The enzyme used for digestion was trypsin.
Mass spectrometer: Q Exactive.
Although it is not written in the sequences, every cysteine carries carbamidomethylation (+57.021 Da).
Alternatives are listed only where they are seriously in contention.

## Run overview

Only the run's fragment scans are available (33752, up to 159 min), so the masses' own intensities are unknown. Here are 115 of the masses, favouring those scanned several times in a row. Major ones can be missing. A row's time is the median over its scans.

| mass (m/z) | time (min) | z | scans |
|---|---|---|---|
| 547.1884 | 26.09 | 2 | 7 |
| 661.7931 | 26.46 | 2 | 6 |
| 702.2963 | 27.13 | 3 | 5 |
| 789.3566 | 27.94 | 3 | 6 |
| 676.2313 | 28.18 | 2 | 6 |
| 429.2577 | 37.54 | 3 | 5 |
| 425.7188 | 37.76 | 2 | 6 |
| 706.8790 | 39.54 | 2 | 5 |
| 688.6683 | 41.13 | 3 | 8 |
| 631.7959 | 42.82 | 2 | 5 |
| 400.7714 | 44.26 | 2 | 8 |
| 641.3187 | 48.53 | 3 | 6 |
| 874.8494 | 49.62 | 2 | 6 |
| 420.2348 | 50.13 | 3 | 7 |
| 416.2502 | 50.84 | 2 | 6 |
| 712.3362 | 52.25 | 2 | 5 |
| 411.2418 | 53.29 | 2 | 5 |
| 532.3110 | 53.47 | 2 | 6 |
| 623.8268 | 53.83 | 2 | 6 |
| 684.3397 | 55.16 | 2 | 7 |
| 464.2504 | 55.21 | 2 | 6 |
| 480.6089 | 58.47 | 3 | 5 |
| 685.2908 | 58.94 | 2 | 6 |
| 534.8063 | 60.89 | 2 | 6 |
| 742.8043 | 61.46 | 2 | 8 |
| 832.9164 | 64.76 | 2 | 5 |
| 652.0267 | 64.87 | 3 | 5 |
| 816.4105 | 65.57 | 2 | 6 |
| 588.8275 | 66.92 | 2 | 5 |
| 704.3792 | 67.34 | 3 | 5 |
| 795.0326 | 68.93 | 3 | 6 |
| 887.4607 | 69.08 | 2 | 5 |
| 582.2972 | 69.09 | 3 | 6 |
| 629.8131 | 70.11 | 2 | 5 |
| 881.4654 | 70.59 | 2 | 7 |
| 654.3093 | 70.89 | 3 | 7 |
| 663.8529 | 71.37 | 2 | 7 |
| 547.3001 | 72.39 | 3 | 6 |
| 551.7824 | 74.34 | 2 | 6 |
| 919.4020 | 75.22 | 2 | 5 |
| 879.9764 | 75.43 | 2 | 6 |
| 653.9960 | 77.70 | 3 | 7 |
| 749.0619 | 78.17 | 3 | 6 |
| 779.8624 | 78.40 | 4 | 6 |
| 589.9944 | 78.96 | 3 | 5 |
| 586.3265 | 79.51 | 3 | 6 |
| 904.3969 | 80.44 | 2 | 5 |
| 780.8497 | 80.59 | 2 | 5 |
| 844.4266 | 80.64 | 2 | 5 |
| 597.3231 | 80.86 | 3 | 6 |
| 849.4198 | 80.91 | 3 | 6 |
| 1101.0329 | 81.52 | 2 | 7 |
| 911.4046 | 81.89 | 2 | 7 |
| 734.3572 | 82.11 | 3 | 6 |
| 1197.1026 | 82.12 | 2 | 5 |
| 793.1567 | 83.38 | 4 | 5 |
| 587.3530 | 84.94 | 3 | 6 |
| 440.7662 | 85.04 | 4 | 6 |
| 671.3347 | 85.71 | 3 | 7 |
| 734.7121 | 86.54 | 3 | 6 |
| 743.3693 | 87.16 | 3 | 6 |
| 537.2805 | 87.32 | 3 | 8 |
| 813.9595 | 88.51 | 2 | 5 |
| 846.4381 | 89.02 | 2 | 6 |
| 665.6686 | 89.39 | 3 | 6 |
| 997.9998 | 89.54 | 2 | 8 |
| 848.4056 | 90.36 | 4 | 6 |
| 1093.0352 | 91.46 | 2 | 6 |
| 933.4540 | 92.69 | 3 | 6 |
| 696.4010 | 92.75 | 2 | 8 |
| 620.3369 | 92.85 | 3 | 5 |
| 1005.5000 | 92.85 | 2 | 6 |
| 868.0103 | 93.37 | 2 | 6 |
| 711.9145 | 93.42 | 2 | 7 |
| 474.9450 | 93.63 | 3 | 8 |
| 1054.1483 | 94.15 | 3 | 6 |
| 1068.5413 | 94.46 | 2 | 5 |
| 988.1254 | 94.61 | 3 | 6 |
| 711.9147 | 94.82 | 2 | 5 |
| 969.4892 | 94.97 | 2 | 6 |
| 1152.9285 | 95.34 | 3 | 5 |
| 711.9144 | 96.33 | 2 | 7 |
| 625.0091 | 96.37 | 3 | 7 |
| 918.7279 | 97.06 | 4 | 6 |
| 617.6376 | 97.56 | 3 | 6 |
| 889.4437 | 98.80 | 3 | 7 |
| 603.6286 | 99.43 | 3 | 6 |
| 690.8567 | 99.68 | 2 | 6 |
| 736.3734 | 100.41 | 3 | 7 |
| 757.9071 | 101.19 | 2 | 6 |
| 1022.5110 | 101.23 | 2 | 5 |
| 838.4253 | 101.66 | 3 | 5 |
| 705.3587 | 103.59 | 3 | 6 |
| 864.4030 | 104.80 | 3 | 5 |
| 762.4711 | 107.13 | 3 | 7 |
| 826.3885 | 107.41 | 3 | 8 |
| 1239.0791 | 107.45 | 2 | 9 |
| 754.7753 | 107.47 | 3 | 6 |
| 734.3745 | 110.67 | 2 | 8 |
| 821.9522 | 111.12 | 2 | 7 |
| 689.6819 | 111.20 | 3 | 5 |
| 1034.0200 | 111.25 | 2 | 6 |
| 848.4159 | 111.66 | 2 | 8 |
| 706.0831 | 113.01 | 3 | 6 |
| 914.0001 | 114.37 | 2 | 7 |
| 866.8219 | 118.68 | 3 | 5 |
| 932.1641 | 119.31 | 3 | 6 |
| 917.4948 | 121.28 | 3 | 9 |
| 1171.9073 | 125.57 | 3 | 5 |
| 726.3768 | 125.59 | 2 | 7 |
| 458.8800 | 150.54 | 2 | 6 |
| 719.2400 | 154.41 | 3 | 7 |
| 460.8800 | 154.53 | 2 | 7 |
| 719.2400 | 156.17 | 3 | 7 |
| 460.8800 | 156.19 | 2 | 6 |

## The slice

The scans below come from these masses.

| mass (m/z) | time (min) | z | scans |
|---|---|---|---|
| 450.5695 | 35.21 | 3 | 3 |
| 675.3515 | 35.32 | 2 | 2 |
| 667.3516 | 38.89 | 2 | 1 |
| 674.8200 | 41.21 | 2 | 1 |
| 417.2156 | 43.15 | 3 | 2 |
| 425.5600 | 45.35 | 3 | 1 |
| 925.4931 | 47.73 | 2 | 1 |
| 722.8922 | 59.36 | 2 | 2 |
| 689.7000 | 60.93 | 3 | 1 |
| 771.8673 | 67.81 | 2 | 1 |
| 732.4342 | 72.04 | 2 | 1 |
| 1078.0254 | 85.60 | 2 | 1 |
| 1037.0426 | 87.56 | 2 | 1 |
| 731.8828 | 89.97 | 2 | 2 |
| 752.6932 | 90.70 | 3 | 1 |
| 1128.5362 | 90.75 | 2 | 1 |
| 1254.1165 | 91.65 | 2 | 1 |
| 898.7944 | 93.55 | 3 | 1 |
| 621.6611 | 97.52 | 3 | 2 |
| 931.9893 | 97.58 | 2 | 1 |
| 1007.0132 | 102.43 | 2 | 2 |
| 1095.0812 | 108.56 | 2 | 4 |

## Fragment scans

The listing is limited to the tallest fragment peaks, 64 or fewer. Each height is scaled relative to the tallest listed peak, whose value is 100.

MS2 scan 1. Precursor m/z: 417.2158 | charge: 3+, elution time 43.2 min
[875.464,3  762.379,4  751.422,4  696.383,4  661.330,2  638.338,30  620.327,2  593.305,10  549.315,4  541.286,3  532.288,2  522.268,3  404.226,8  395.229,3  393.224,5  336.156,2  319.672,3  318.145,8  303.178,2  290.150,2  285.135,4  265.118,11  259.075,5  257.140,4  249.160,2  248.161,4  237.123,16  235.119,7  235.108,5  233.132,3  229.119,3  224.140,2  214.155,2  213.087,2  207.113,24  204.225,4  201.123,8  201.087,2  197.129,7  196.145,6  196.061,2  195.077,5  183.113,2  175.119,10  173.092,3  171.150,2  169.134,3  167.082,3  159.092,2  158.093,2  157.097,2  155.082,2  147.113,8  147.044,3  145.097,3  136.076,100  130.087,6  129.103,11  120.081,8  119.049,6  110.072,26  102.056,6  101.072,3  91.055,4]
Fragment assignments:
ion	m/z
y1	175.119
y3	303.178
y4	404.226
y5	541.286
y6	638.338
y6 2+	319.672
y7	751.422
b2	235.108
b3	336.156
y1-NH3	158.093
y6-H2O	620.327
b3-H2O	318.145
a2	207.113
int(AT-CO)	145.097
int(AT-H2O)	155.082
int(AT)	173.092
int(PH)	235.119
int(TY-CO)	237.123
int(TY)	265.118
H immonium	110.072
Y immonium	136.076
Best match: YATYLPHTAGR (confidence 0.99)
Further peaks fit a co-eluting peptide: VEM[+15.9949]LTEHFTK/3 at m/z 417.54, with y1 147.113, b2 229.119, y2 248.161, y3 395.229, y4 532.288, y5 661.330, y6 762.379, y7 875.464

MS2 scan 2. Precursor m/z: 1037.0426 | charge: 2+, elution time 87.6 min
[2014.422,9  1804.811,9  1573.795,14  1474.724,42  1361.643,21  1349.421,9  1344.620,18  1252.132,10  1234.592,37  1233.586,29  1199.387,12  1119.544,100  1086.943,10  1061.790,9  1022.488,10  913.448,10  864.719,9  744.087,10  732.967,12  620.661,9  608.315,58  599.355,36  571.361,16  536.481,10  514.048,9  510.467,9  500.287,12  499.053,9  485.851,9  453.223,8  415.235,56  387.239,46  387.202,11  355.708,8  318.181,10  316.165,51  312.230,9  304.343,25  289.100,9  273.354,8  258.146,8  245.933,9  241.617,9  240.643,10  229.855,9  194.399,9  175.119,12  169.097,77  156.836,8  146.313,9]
Fragment assignments:
ion	m/z
y1	175.119
y5	608.315
y9	1022.488
y10	1119.544
y11	1233.586
y12	1361.643
y13	1474.724
y14	1573.795
b5	500.287
b6	599.355
y12-NH3	1344.620
a6	571.361
int(PAF)	316.165
int(AFV)	318.181
int(PAFV)	415.235
y11 isotope	1234.592
Best match: ALPAFVIQNPGLEDVGNYR (confidence 0.90)

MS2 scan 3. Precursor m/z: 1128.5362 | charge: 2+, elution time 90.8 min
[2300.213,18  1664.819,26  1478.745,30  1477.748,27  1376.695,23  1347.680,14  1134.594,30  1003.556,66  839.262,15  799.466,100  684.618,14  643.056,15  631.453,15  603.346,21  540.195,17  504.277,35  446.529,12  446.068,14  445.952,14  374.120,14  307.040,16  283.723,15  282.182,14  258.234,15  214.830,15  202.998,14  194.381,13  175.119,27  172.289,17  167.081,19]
Fragment assignments:
ion	m/z
y1	175.119
y4	504.277
y5	603.346
y7	799.466
y9	1003.556
y10	1134.594
y12	1376.695
y13	1477.748
b3-NH3	374.120
y13 isotope	1478.745
Best match: QMMTTWTNQMGFPVVTVER (confidence 0.90)

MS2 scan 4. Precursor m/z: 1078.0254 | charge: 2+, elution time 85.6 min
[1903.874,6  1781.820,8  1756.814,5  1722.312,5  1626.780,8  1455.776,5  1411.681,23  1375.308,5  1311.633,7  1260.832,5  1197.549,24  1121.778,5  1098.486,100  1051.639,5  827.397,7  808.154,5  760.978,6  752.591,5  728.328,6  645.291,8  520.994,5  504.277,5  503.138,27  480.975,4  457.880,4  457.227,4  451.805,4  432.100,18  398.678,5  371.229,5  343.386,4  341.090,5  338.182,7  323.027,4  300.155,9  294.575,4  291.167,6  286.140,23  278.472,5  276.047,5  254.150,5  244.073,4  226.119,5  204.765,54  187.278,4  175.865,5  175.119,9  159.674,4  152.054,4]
Fragment assignments:
ion	m/z
y1	175.119
y2	338.182
y9	1098.486
y10	1197.549
y12	1411.681
y15	1756.814
b3	286.140
b6	645.291
b8-H2O	827.397
int(GEI)	300.155
Best match: VGEIMDVTLVPYGNAEEYR (confidence 0.90)

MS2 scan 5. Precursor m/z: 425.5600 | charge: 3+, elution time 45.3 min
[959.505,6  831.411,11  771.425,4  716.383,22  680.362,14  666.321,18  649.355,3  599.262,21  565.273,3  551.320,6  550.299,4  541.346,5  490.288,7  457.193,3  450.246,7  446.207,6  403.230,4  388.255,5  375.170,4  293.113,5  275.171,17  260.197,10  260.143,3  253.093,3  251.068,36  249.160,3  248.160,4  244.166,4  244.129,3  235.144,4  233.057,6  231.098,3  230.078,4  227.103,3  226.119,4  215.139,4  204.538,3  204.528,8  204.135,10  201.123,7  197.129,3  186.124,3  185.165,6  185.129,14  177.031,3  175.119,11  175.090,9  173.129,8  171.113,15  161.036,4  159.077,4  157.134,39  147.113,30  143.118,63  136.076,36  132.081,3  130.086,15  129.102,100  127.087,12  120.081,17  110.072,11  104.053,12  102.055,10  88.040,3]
Fragment assignments:
ion	m/z
y1	147.113
y2	260.197
y4	490.288
y6	716.383
y7	831.411
y8	959.505
b2	185.129
y1-H2O	129.102
y1-NH3	130.086
a2	157.134
int(MKD)	375.170
int(AMKD)	446.207
int(PETE)	457.193
D immonium	88.040
E immonium	102.055
M immonium	104.053
Best match: IAMKDPETELK (confidence 0.99)

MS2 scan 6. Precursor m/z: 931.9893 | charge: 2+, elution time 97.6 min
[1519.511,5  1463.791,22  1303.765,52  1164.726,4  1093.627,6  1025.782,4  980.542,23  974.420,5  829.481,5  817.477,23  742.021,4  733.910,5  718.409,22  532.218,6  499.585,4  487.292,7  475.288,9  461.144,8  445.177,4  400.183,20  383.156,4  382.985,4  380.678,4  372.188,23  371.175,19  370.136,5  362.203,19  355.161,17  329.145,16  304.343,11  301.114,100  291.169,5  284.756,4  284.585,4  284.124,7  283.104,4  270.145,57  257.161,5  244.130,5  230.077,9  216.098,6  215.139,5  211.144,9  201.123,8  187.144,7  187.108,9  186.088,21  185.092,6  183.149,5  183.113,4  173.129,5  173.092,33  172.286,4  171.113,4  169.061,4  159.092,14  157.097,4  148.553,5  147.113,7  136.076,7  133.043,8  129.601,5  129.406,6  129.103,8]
Fragment assignments:
ion	m/z
y1	147.113
y3	362.203
y4	475.288
y7	718.409
y8	817.477
y9	980.542
y10	1093.627
y12	1303.765
y13	1463.791
b2	186.088
b3	301.114
b4	400.183
y1-H2O	129.103
y2-H2O	257.161
b2-NH3	169.061
b3-H2O	283.104
b4-NH3	383.156
a4	372.188
int(GV)	157.097
int(LS-CO)	173.129
int(LS-H2O)	183.113
int(PL-CO)	183.149
int(VS)	187.108
int(LS)	201.123
int(PL)	211.144
int(SQ)	216.098
int(ND)	230.077
int(VSG)	244.130
int(NDV)	329.145
int(CPL)	371.175
int(PLLY)	487.292
C(cam) immonium	133.043
Y immonium	136.076
Best match: ANDVCPLLYVSGVLSQK (confidence 0.99)

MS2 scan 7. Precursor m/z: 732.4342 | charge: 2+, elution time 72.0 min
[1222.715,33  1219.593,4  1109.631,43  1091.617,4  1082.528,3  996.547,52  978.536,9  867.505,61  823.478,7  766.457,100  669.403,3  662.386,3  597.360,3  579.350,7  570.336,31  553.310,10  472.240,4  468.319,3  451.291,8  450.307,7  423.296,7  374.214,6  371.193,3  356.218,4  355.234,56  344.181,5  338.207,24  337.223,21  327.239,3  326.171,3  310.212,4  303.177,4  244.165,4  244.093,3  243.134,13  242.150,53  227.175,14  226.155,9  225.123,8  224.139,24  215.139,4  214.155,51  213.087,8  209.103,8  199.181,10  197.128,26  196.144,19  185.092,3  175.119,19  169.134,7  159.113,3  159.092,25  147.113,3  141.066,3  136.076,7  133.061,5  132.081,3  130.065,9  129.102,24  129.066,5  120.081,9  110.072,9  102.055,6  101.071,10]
Fragment assignments:
ion	m/z
y1	175.119
y2	303.177
y3	374.214
y5	570.336
y6	669.403
y7	766.457
y8	867.505
y9	996.547
y10	1109.631
y11	1222.715
b2	242.150
b3	355.234
b4	468.319
b5	597.360
y5-NH3	553.310
y9-H2O	978.536
y10-H2O	1091.617
b2-H2O	224.139
b2-NH3	225.123
b3-H2O	337.223
b3-NH3	338.207
b4-H2O	450.307
b4-NH3	451.291
b5-H2O	579.350
a1	101.071
a2	214.155
a3	327.239
int(PV-CO)	169.134
int(PV)	197.128
int(LL-CO)	199.181
int(LE-CO)	215.139
int(LL)	227.175
int(LE)	243.134
int(LET-H2O)	326.171
int(LET)	344.181
int(LLE)	356.218
E immonium	102.055
Best match: QLLLETPVPVAQR (confidence 0.99)

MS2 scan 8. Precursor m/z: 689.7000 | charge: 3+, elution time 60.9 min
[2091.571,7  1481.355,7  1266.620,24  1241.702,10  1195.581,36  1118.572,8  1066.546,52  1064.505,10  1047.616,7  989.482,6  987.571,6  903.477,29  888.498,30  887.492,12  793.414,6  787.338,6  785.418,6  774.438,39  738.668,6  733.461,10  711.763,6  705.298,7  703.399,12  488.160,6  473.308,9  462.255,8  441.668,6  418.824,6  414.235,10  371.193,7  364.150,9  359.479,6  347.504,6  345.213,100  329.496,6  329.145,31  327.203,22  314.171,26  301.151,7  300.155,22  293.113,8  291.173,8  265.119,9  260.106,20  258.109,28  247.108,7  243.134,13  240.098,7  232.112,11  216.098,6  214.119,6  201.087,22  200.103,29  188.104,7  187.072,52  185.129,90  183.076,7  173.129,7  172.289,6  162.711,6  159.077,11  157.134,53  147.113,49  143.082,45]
Fragment assignments:
ion	m/z
y1	147.113
y3	345.213
y4	473.308
y6	733.461
y9	1047.616
y11	1241.702
b2	143.082
b3	200.103
b4	329.145
y3-H2O	327.203
a4	301.151
int(AGE-H2O)	240.098
int(AGE)	258.109
int(GEL)	300.155
int(AGEL)	371.193
Best match: AAGELYGYGHTNVLFKPTK with an M+1 precursor (confidence 0.99)

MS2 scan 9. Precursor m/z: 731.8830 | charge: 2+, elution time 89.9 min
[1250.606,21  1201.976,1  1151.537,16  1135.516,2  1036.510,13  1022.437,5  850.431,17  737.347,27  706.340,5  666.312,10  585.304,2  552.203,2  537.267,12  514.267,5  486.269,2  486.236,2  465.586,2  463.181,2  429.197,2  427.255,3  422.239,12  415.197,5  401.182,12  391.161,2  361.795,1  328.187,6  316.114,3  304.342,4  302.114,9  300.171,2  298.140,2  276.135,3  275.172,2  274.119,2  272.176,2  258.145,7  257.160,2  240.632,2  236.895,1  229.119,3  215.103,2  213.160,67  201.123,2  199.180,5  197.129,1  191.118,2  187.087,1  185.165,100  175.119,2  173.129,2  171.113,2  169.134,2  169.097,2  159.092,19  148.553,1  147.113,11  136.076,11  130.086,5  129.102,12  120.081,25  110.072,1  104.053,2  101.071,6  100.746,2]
Fragment assignments:
ion	m/z
y1	147.113
y2	275.172
y3	422.239
y4	537.267
y5	666.312
y6	737.347
y7	850.431
y8	1036.510
y9	1151.537
y10	1250.606
b2	213.160
b4	427.255
y1-H2O	129.102
y1-NH3	130.086
y2-H2O	257.160
y2-NH3	258.145
a2	185.165
int(VD)	215.103
int(WL-CO)	272.176
int(DW-CO)	274.119
int(FQ)	276.135
int(WL)	300.171
int(DW)	302.114
int(AED)	316.114
int(IVD)	328.187
int(DFQ)	391.161
int(VDW)	401.182
int(DWL)	415.197
int(LAED)	429.197
int(AEDF)	463.181
int(DWLA)	486.236
int(IVDW)	514.267
Q immonium	101.071
F immonium	120.081
W immonium	159.092
Best match: VIVDWLAEDFQK (confidence 0.99)

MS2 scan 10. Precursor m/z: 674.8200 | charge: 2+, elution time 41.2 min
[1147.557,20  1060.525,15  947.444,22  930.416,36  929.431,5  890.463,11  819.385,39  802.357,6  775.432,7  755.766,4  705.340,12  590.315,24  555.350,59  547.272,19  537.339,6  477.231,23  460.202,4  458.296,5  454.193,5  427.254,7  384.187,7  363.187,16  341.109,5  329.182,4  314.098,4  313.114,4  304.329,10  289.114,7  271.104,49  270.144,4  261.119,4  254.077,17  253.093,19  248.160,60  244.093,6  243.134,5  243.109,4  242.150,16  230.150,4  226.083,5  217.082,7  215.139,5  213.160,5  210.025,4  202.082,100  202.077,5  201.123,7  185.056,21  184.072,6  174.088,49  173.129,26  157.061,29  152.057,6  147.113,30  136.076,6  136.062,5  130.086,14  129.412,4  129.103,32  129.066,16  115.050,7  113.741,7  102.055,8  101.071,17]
Fragment assignments:
ion	m/z
y1	147.113
y2	248.160
y3	363.187
y4	477.231
y5	590.315
y6	705.340
y7	819.385
y8	947.444
y9	1060.525
y10	1147.557
b2	202.082
b3	289.114
y1-H2O	129.103
y1-NH3	130.086
y2-H2O	230.150
y4-NH3	460.202
y7-NH3	802.357
y8-H2O	929.431
y8-NH3	930.416
b2-H2O	184.072
b2-NH3	185.056
b3-H2O	271.104
b4-H2O	384.187
a2	174.088
a3	261.119
int(SL-CO)	173.129
int(SL)	201.123
int(DT)	217.082
int(LQ)	242.150
int(QN)	243.109
int(SLQ)	329.182
Q immonium	101.071
Best match: NSSLQNDLNDTK (confidence 0.99)

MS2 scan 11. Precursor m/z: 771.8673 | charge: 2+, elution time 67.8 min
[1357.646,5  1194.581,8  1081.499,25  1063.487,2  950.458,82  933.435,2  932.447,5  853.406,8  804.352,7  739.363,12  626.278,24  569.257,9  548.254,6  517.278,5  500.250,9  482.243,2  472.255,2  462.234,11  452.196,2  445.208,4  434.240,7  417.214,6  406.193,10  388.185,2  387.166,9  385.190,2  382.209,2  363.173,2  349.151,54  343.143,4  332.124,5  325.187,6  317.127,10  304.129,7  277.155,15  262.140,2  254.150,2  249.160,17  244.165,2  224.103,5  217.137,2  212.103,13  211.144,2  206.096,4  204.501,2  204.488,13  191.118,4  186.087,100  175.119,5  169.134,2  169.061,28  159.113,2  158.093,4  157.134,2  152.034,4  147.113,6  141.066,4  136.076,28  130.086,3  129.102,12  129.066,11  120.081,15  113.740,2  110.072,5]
Fragment assignments:
ion	m/z
y1	147.113
y2	262.140
y4	406.193
y5	569.257
y6	626.278
y7	739.363
y8	853.406
y9	950.458
y10	1081.499
y12	1357.646
b2	186.087
b3	349.151
b4	462.234
y1-H2O	129.102
y1-NH3	130.086
y4-H2O	388.185
y9-H2O	932.447
y9-NH3	933.435
y10-H2O	1063.487
b2-NH3	169.061
b3-NH3	332.124
b4-NH3	445.208
a2	158.093
a4	434.240
int(PN)	212.103
int(YL-CO)	249.160
int(YL)	277.155
int(PNI)	325.187
int(MPN)	343.143
int(PNIG)	382.209
Y immonium	136.076
Best match: GQYLMPNIGYGSDK (confidence 0.99)

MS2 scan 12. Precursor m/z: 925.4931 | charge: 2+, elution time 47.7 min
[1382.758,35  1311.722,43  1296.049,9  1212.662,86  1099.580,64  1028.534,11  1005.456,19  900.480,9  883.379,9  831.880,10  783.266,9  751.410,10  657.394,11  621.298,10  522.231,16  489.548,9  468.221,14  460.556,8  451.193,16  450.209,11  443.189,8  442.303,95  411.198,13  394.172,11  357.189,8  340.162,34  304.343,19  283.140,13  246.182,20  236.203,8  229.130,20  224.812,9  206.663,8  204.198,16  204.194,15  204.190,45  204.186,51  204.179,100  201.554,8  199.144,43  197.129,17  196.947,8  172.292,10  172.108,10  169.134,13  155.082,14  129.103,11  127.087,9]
Fragment assignments:
ion	m/z
y2	246.182
y4	442.303
y7	657.394
y9	900.480
y10	1028.534
y11	1099.580
y12	1212.662
y13	1311.722
y14	1382.758
b2	155.082
b4	340.162
b5	468.221
b8	751.410
y1-H2O	129.103
b5-H2O	450.209
b5-NH3	451.193
b6-NH3	522.231
b7-NH3	621.298
a2	127.087
int(PV-CO)	169.134
int(PV)	197.129
int(VV)	199.144
int(PGQ)	283.140
int(PGQQ)	411.198
int(AQQN[+0.9840])	443.189
Best match: GPGQQAVIAQQN[+0.9840]SGAPVVK (confidence 0.60) or GPGQQAVIAQQ[+0.9840]NSGAPVVK (confidence 0.35)
The fragments leave the site open.

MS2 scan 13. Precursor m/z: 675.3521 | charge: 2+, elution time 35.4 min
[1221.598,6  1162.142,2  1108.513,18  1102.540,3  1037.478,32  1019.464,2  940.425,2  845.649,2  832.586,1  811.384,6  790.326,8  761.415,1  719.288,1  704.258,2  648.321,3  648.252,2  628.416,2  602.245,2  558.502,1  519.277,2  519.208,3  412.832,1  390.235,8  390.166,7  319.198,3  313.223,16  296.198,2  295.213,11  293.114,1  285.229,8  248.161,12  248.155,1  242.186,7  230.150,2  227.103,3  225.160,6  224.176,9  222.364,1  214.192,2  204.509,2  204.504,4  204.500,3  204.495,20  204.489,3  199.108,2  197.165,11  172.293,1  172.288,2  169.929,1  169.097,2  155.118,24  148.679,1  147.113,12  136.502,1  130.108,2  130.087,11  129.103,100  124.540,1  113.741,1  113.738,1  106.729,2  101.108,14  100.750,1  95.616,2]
Fragment assignments:
ion	m/z
y1	147.113
y2	248.161
y3	319.198
y4	390.235
y5	519.277
y6	648.321
y7	811.384
y8	940.425
y9	1037.478
y10	1108.513
y11	1221.598
b2	242.186
b3	313.223
b10	1102.540
y1-H2O	129.103
y1-NH3	130.087
y2-H2O	230.150
y9-H2O	1019.464
b2-H2O	224.176
b2-NH3	225.160
b3-H2O	295.213
b3-NH3	296.198
a1	101.108
a2	214.192
a3	285.229
int(AP)	169.097
int(PE-CO)	199.108
int(PE)	227.103
int(EY)	293.114
int(PEY)	390.166
int(PEYE)	519.208
int(PEYEE)	648.252
int(PEYEEA)	719.288
Best match: KLAPEYEEAATK (confidence 0.99)

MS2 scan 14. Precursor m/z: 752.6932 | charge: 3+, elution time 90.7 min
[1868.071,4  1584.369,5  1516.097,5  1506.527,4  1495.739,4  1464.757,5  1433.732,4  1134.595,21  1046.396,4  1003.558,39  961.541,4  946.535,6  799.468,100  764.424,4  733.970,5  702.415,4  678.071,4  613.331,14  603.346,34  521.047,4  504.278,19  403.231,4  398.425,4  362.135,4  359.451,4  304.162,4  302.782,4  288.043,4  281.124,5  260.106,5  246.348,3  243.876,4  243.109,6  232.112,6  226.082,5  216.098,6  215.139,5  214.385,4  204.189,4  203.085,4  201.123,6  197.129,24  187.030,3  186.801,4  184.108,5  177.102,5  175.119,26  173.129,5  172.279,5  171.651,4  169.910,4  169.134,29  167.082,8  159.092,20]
Same neutral mass as scan 3, in a different charge state and at about the same time. The peaks in common include that scan's y1, y4, y5, y7, y9 and y10.
Fragment assignments:
ion	m/z
y1	175.119
y2	304.162
y3	403.231
y4	504.278
y5	603.346
y6	702.415
y7	799.468
y8	946.535
y9	1003.558
y10	1134.595
b2	260.106
a2	232.112
int(PV-CO)	169.134
int(VT-CO)	173.129
int(PV)	197.129
int(VT)	201.123
int(TN)	216.098
int(NQ)	243.109
W immonium	159.092
Best match: QMMTTWTNQMGFPVVTVER (confidence 0.99)

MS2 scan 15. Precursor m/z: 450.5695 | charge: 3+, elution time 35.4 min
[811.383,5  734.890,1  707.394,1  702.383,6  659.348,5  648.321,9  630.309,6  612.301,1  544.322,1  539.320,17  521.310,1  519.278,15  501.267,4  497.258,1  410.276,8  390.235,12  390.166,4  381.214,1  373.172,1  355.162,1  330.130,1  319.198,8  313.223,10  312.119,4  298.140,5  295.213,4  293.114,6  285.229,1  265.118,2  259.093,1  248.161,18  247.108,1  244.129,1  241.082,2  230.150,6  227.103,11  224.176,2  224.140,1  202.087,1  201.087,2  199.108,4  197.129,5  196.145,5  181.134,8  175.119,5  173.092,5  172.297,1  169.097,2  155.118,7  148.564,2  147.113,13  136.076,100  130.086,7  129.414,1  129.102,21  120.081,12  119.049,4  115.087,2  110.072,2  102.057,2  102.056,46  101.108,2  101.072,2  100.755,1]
Same neutral mass as scan 13, at another charge and at about the same time. The peaks in common include scan 13's b3, y1, y2, y3, y4, y5, y6 and y7.
Fragment assignments:
ion	m/z
y1	147.113
y2	248.161
y3	319.198
y4	390.235
y5	519.278
y6	648.321
y7	811.383
b3	313.223
b4	410.276
b5	539.320
b6	702.383
y1-H2O	129.102
y1-NH3	130.086
y2-H2O	230.150
y5-H2O	501.267
y6-H2O	630.309
b2-H2O	224.176
b3-H2O	295.213
b4-NH3 2+	197.129
b5-H2O	521.310
a1	101.108
a3	285.229
int(AP)	169.097
int(AT)	173.092
int(PE-CO)	199.108
int(EA)	201.087
int(PE)	227.103
int(EE-H2O)	241.082
int(AAT)	244.129
int(EE)	259.093
int(EY-CO)	265.118
int(EY)	293.114
int(APE)	298.140
int(EEA-H2O)	312.119
int(EEA)	330.130
int(EAAT)	373.172
int(PEY)	390.166
E immonium	102.056
Y immonium	136.076
Best match: KLAPEYEEAATK (confidence 0.99)

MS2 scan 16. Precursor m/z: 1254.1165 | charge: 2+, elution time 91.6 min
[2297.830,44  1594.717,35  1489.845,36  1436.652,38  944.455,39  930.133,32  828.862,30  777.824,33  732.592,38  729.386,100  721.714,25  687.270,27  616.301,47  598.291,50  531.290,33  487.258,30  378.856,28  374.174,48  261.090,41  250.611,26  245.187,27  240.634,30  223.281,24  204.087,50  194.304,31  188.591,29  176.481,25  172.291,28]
Fragment assignments:
ion	m/z
y5	531.290
y11	944.455
y16	1436.652
y18	1594.717
b2	261.090
b3	374.174
b4	487.258
b5	616.301
b6	729.386
b5-H2O	598.291
Best match: EMIIELIAGTANYGSGGGGGQGQAQK (confidence 0.90)

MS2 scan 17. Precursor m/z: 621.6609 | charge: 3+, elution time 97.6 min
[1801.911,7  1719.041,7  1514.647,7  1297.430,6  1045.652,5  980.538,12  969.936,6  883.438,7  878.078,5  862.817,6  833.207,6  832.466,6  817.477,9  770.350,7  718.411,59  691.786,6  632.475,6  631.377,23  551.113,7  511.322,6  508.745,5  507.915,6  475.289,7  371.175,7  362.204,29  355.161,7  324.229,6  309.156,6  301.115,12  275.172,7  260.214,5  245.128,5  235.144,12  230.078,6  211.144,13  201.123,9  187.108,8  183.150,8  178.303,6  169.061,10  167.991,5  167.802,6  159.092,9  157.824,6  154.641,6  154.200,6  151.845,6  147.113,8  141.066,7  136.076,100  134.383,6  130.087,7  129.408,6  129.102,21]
The same neutral mass as scan 6, in a different charge state and at about the same time. Shared peaks include that scan's b3, y1, y3, y4, y7, y8 and y9.
Fragment assignments:
ion	m/z
y1	147.113
y2	275.172
y3	362.204
y4	475.289
y6	631.377
y7	718.411
y8	817.477
y9	980.538
b3	301.115
b7	770.350
b8	883.438
y1-H2O	129.102
y1-NH3	130.087
b2-NH3	169.061
int(PL-CO)	183.150
int(VS)	187.108
int(LS)	201.123
int(PL)	211.144
int(ND)	230.078
int(PLL)	324.229
int(CPL)	371.175
Y immonium	136.076
Best match: ANDVCPLLYVSGVLSQK (confidence 0.99)

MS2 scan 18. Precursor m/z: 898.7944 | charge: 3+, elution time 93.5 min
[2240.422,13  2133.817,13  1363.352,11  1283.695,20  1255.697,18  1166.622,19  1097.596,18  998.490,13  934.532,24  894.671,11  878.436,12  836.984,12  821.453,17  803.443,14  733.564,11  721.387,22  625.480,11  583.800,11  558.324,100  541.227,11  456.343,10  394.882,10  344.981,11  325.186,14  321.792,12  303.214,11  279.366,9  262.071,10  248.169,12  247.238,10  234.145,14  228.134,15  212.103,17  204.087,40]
Fragment assignments:
ion	m/z
y2	234.145
y5	558.324
y6	721.387
b7	821.453
b8	934.532
b9	1097.596
b11	1283.695
b7-H2O	803.443
b10-H2O	1166.622
a11	1255.697
int(PN)	212.103
int(NL)	228.134
int(PNL)	325.186
Best match: RLYVTTSLYSVWDNQFYPNLSK (confidence 0.90)

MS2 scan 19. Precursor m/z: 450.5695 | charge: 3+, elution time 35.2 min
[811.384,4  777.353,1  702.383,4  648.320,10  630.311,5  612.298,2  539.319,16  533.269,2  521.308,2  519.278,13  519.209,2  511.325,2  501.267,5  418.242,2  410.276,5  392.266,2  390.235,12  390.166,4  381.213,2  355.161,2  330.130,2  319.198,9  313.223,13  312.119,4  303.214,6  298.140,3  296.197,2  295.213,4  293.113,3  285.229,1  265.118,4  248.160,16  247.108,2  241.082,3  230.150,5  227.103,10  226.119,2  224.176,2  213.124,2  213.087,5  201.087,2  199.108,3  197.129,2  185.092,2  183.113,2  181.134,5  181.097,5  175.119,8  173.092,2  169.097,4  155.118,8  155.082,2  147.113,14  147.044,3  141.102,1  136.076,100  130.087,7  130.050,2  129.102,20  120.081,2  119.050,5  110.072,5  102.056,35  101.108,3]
Same precursor as scan 15 and at about the same time. Shared peaks include scan 15's b6, y1, y2, y3, y4, y5, y6 and y7.
Fragment assignments:
ion	m/z
y1	147.113
y2	248.160
y3	319.198
y4	390.235
y5	519.278
y6	648.320
y7	811.384
b3	313.223
b4	410.276
b5	539.319
b6	702.383
y1-H2O	129.102
y1-NH3	130.087
y2-H2O	230.150
y5-H2O	501.267
y6-H2O	630.311
b2-H2O	224.176
b3-H2O	295.213
b3-NH3	296.197
b4-H2O	392.266
b4-NH3 2+	197.129
b5-H2O	521.308
a1	101.108
a3	285.229
a5	511.325
int(AP-CO)	141.102
int(AT-H2O)	155.082
int(AP)	169.097
int(AT)	173.092
int(PE-CO)	199.108
int(EA)	201.087
int(PE)	227.103
int(EY-CO)	265.118
int(EY)	293.113
int(APE)	298.140
int(EEA-H2O)	312.119
int(EEA)	330.130
int(PEY)	390.166
int(PEYE)	519.209
E immonium	102.056
Y immonium	136.076
Best match: KLAPEYEEAATK (confidence 0.99)

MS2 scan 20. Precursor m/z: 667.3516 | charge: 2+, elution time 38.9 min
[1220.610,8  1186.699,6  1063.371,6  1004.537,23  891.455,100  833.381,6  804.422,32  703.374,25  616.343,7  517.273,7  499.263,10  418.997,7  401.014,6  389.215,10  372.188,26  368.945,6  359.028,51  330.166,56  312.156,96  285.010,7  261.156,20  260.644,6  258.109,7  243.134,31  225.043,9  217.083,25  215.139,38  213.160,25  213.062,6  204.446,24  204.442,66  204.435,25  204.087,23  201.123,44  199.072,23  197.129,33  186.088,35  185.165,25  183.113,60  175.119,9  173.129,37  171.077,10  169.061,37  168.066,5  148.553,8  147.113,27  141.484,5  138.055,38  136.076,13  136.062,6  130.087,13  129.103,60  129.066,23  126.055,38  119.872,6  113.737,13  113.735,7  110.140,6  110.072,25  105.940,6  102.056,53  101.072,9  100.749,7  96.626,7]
Fragment assignments:
ion	m/z
y1	147.113
y2	261.156
y3	389.215
y4	517.273
y5	616.343
y6	703.374
y7	804.422
y8	891.455
y9	1004.537
y11	1220.610
b2	201.123
b3	330.166
y1-H2O	129.103
y1-NH3	130.087
y3-NH3	372.188
y4-H2O	499.263
b2-H2O	183.113
b3-H2O	312.156
a2	173.129
Q immonium	101.072
E immonium	102.056
Best match: LSEISTSVQQNK (confidence 0.99)

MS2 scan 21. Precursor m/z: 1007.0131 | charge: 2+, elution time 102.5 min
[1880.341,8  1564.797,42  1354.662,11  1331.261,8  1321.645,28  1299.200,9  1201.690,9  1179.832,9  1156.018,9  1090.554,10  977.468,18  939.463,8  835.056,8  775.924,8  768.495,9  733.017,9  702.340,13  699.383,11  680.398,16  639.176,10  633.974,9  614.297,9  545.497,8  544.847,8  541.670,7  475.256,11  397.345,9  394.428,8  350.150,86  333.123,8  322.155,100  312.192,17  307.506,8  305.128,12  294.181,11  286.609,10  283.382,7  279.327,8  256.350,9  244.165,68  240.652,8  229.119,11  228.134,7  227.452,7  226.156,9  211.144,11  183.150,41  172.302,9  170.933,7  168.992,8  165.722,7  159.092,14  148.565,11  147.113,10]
Fragment assignments:
ion	m/z
y1	147.113
y2	244.165
y7	702.340
y9	977.468
y10	1090.554
y12	1354.662
y14	1564.797
b2	350.150
y2-H2O	226.156
a2	322.155
int(PL-CO)	183.150
int(PL)	211.144
int(PLT-H2O)	294.181
int(PLT)	312.192
int(PLTY)	475.256
W immonium	159.092
Best match: WYVPLTYIFQGSAQDPK (confidence 0.99)

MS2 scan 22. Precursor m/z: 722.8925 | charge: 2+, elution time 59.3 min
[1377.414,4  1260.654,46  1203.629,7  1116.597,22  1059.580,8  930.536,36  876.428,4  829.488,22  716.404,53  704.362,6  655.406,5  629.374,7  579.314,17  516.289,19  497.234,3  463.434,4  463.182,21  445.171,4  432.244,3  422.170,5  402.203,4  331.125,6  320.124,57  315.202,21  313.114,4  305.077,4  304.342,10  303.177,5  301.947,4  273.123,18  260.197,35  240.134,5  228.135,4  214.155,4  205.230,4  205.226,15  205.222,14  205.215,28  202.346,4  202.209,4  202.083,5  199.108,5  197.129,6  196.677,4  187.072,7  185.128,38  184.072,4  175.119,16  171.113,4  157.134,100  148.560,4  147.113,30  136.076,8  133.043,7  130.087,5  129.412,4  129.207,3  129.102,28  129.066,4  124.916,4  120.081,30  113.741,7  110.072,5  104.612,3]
Fragment assignments:
ion	m/z
y1	175.119
y2	303.177
y4	516.289
y5	629.374
y6	716.404
y7	829.488
y8	930.536
y9	1059.580
y10	1116.597
y11	1203.629
y12	1260.654
b2	185.128
b6-H2O	497.234
a2	157.134
a3	214.155
int(IG)	171.113
int(GSG-H2O)	184.072
int(GE)	187.072
int(GSG)	202.083
int(LN)	228.135
int(GSGE)	331.125
Best match: AIGSGETLSLNVQR (confidence 0.99)

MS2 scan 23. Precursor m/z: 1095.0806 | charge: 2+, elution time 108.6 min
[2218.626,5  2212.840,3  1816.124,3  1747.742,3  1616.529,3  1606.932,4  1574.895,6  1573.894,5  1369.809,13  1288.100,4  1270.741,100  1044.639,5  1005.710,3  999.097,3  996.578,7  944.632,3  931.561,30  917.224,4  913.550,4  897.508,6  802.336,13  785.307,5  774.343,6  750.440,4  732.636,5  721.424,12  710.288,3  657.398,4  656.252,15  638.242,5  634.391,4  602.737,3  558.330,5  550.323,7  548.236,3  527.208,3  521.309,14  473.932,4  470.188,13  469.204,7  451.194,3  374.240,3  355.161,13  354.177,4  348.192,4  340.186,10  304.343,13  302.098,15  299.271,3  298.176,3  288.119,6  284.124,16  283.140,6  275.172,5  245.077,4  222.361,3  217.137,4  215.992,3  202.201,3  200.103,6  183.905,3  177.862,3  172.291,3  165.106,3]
Fragment assignments:
ion	m/z
y2	275.172
y3	374.240
y4	521.309
y5	634.391
y6	721.424
y8	931.561
y9	1044.639
y11	1270.741
y12	1369.809
y14	1573.894
b2	200.103
y8-H2O	913.550
b3-H2O	283.140
b3-NH3	284.124
b4-H2O	354.177
b4-NH3	355.161
b5-H2O	469.204
b5-NH3	470.188
b7-NH3	656.252
b8-H2O	802.336
int(DE)	245.077
int(TAD)	288.119
int(PLS)	298.176
int(DEG)	302.098
int(PEL)	340.186
int(SLF)	348.192
int(PELPL)	550.323
int(PLSLF)	558.330
int(PLSLFV)	657.398
y14 isotope	1574.895
Best match: QATADEGFVPELPLSLFVQK (confidence 0.99)

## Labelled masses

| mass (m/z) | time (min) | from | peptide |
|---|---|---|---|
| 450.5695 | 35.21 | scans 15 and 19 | KLAPEYEEAATK |
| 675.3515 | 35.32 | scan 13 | KLAPEYEEAATK |
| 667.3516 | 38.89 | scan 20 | LSEISTSVQQNK |
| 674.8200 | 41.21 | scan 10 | NSSLQNDLNDTK |
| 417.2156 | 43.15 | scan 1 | YATYLPHTAGR |
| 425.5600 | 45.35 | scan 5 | IAMKDPETELK |
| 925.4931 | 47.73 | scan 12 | GPGQQAVIAQQN[+0.9840]SGAPVVK (site uncertain) |
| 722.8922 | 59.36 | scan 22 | AIGSGETLSLNVQR |
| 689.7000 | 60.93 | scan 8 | AAGELYGYGHTNVLFKPTK with an M+1 precursor |
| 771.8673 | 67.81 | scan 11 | GQYLMPNIGYGSDK |
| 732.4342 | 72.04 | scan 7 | QLLLETPVPVAQR |
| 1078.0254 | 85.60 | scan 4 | VGEIMDVTLVPYGNAEEYR |
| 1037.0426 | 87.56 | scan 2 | ALPAFVIQNPGLEDVGNYR |
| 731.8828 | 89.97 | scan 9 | VIVDWLAEDFQK |
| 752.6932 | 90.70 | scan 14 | QMMTTWTNQMGFPVVTVER |
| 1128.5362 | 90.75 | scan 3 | QMMTTWTNQMGFPVVTVER |
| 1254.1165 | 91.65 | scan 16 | EMIIELIAGTANYGSGGGGGQGQAQK |
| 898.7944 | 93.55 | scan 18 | RLYVTTSLYSVWDNQFYPNLSK |
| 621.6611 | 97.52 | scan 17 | ANDVCPLLYVSGVLSQK |
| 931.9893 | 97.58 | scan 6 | ANDVCPLLYVSGVLSQK |
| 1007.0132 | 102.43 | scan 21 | WYVPLTYIFQGSAQDPK |
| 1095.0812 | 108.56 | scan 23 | QATADEGFVPELPLSLFVQK |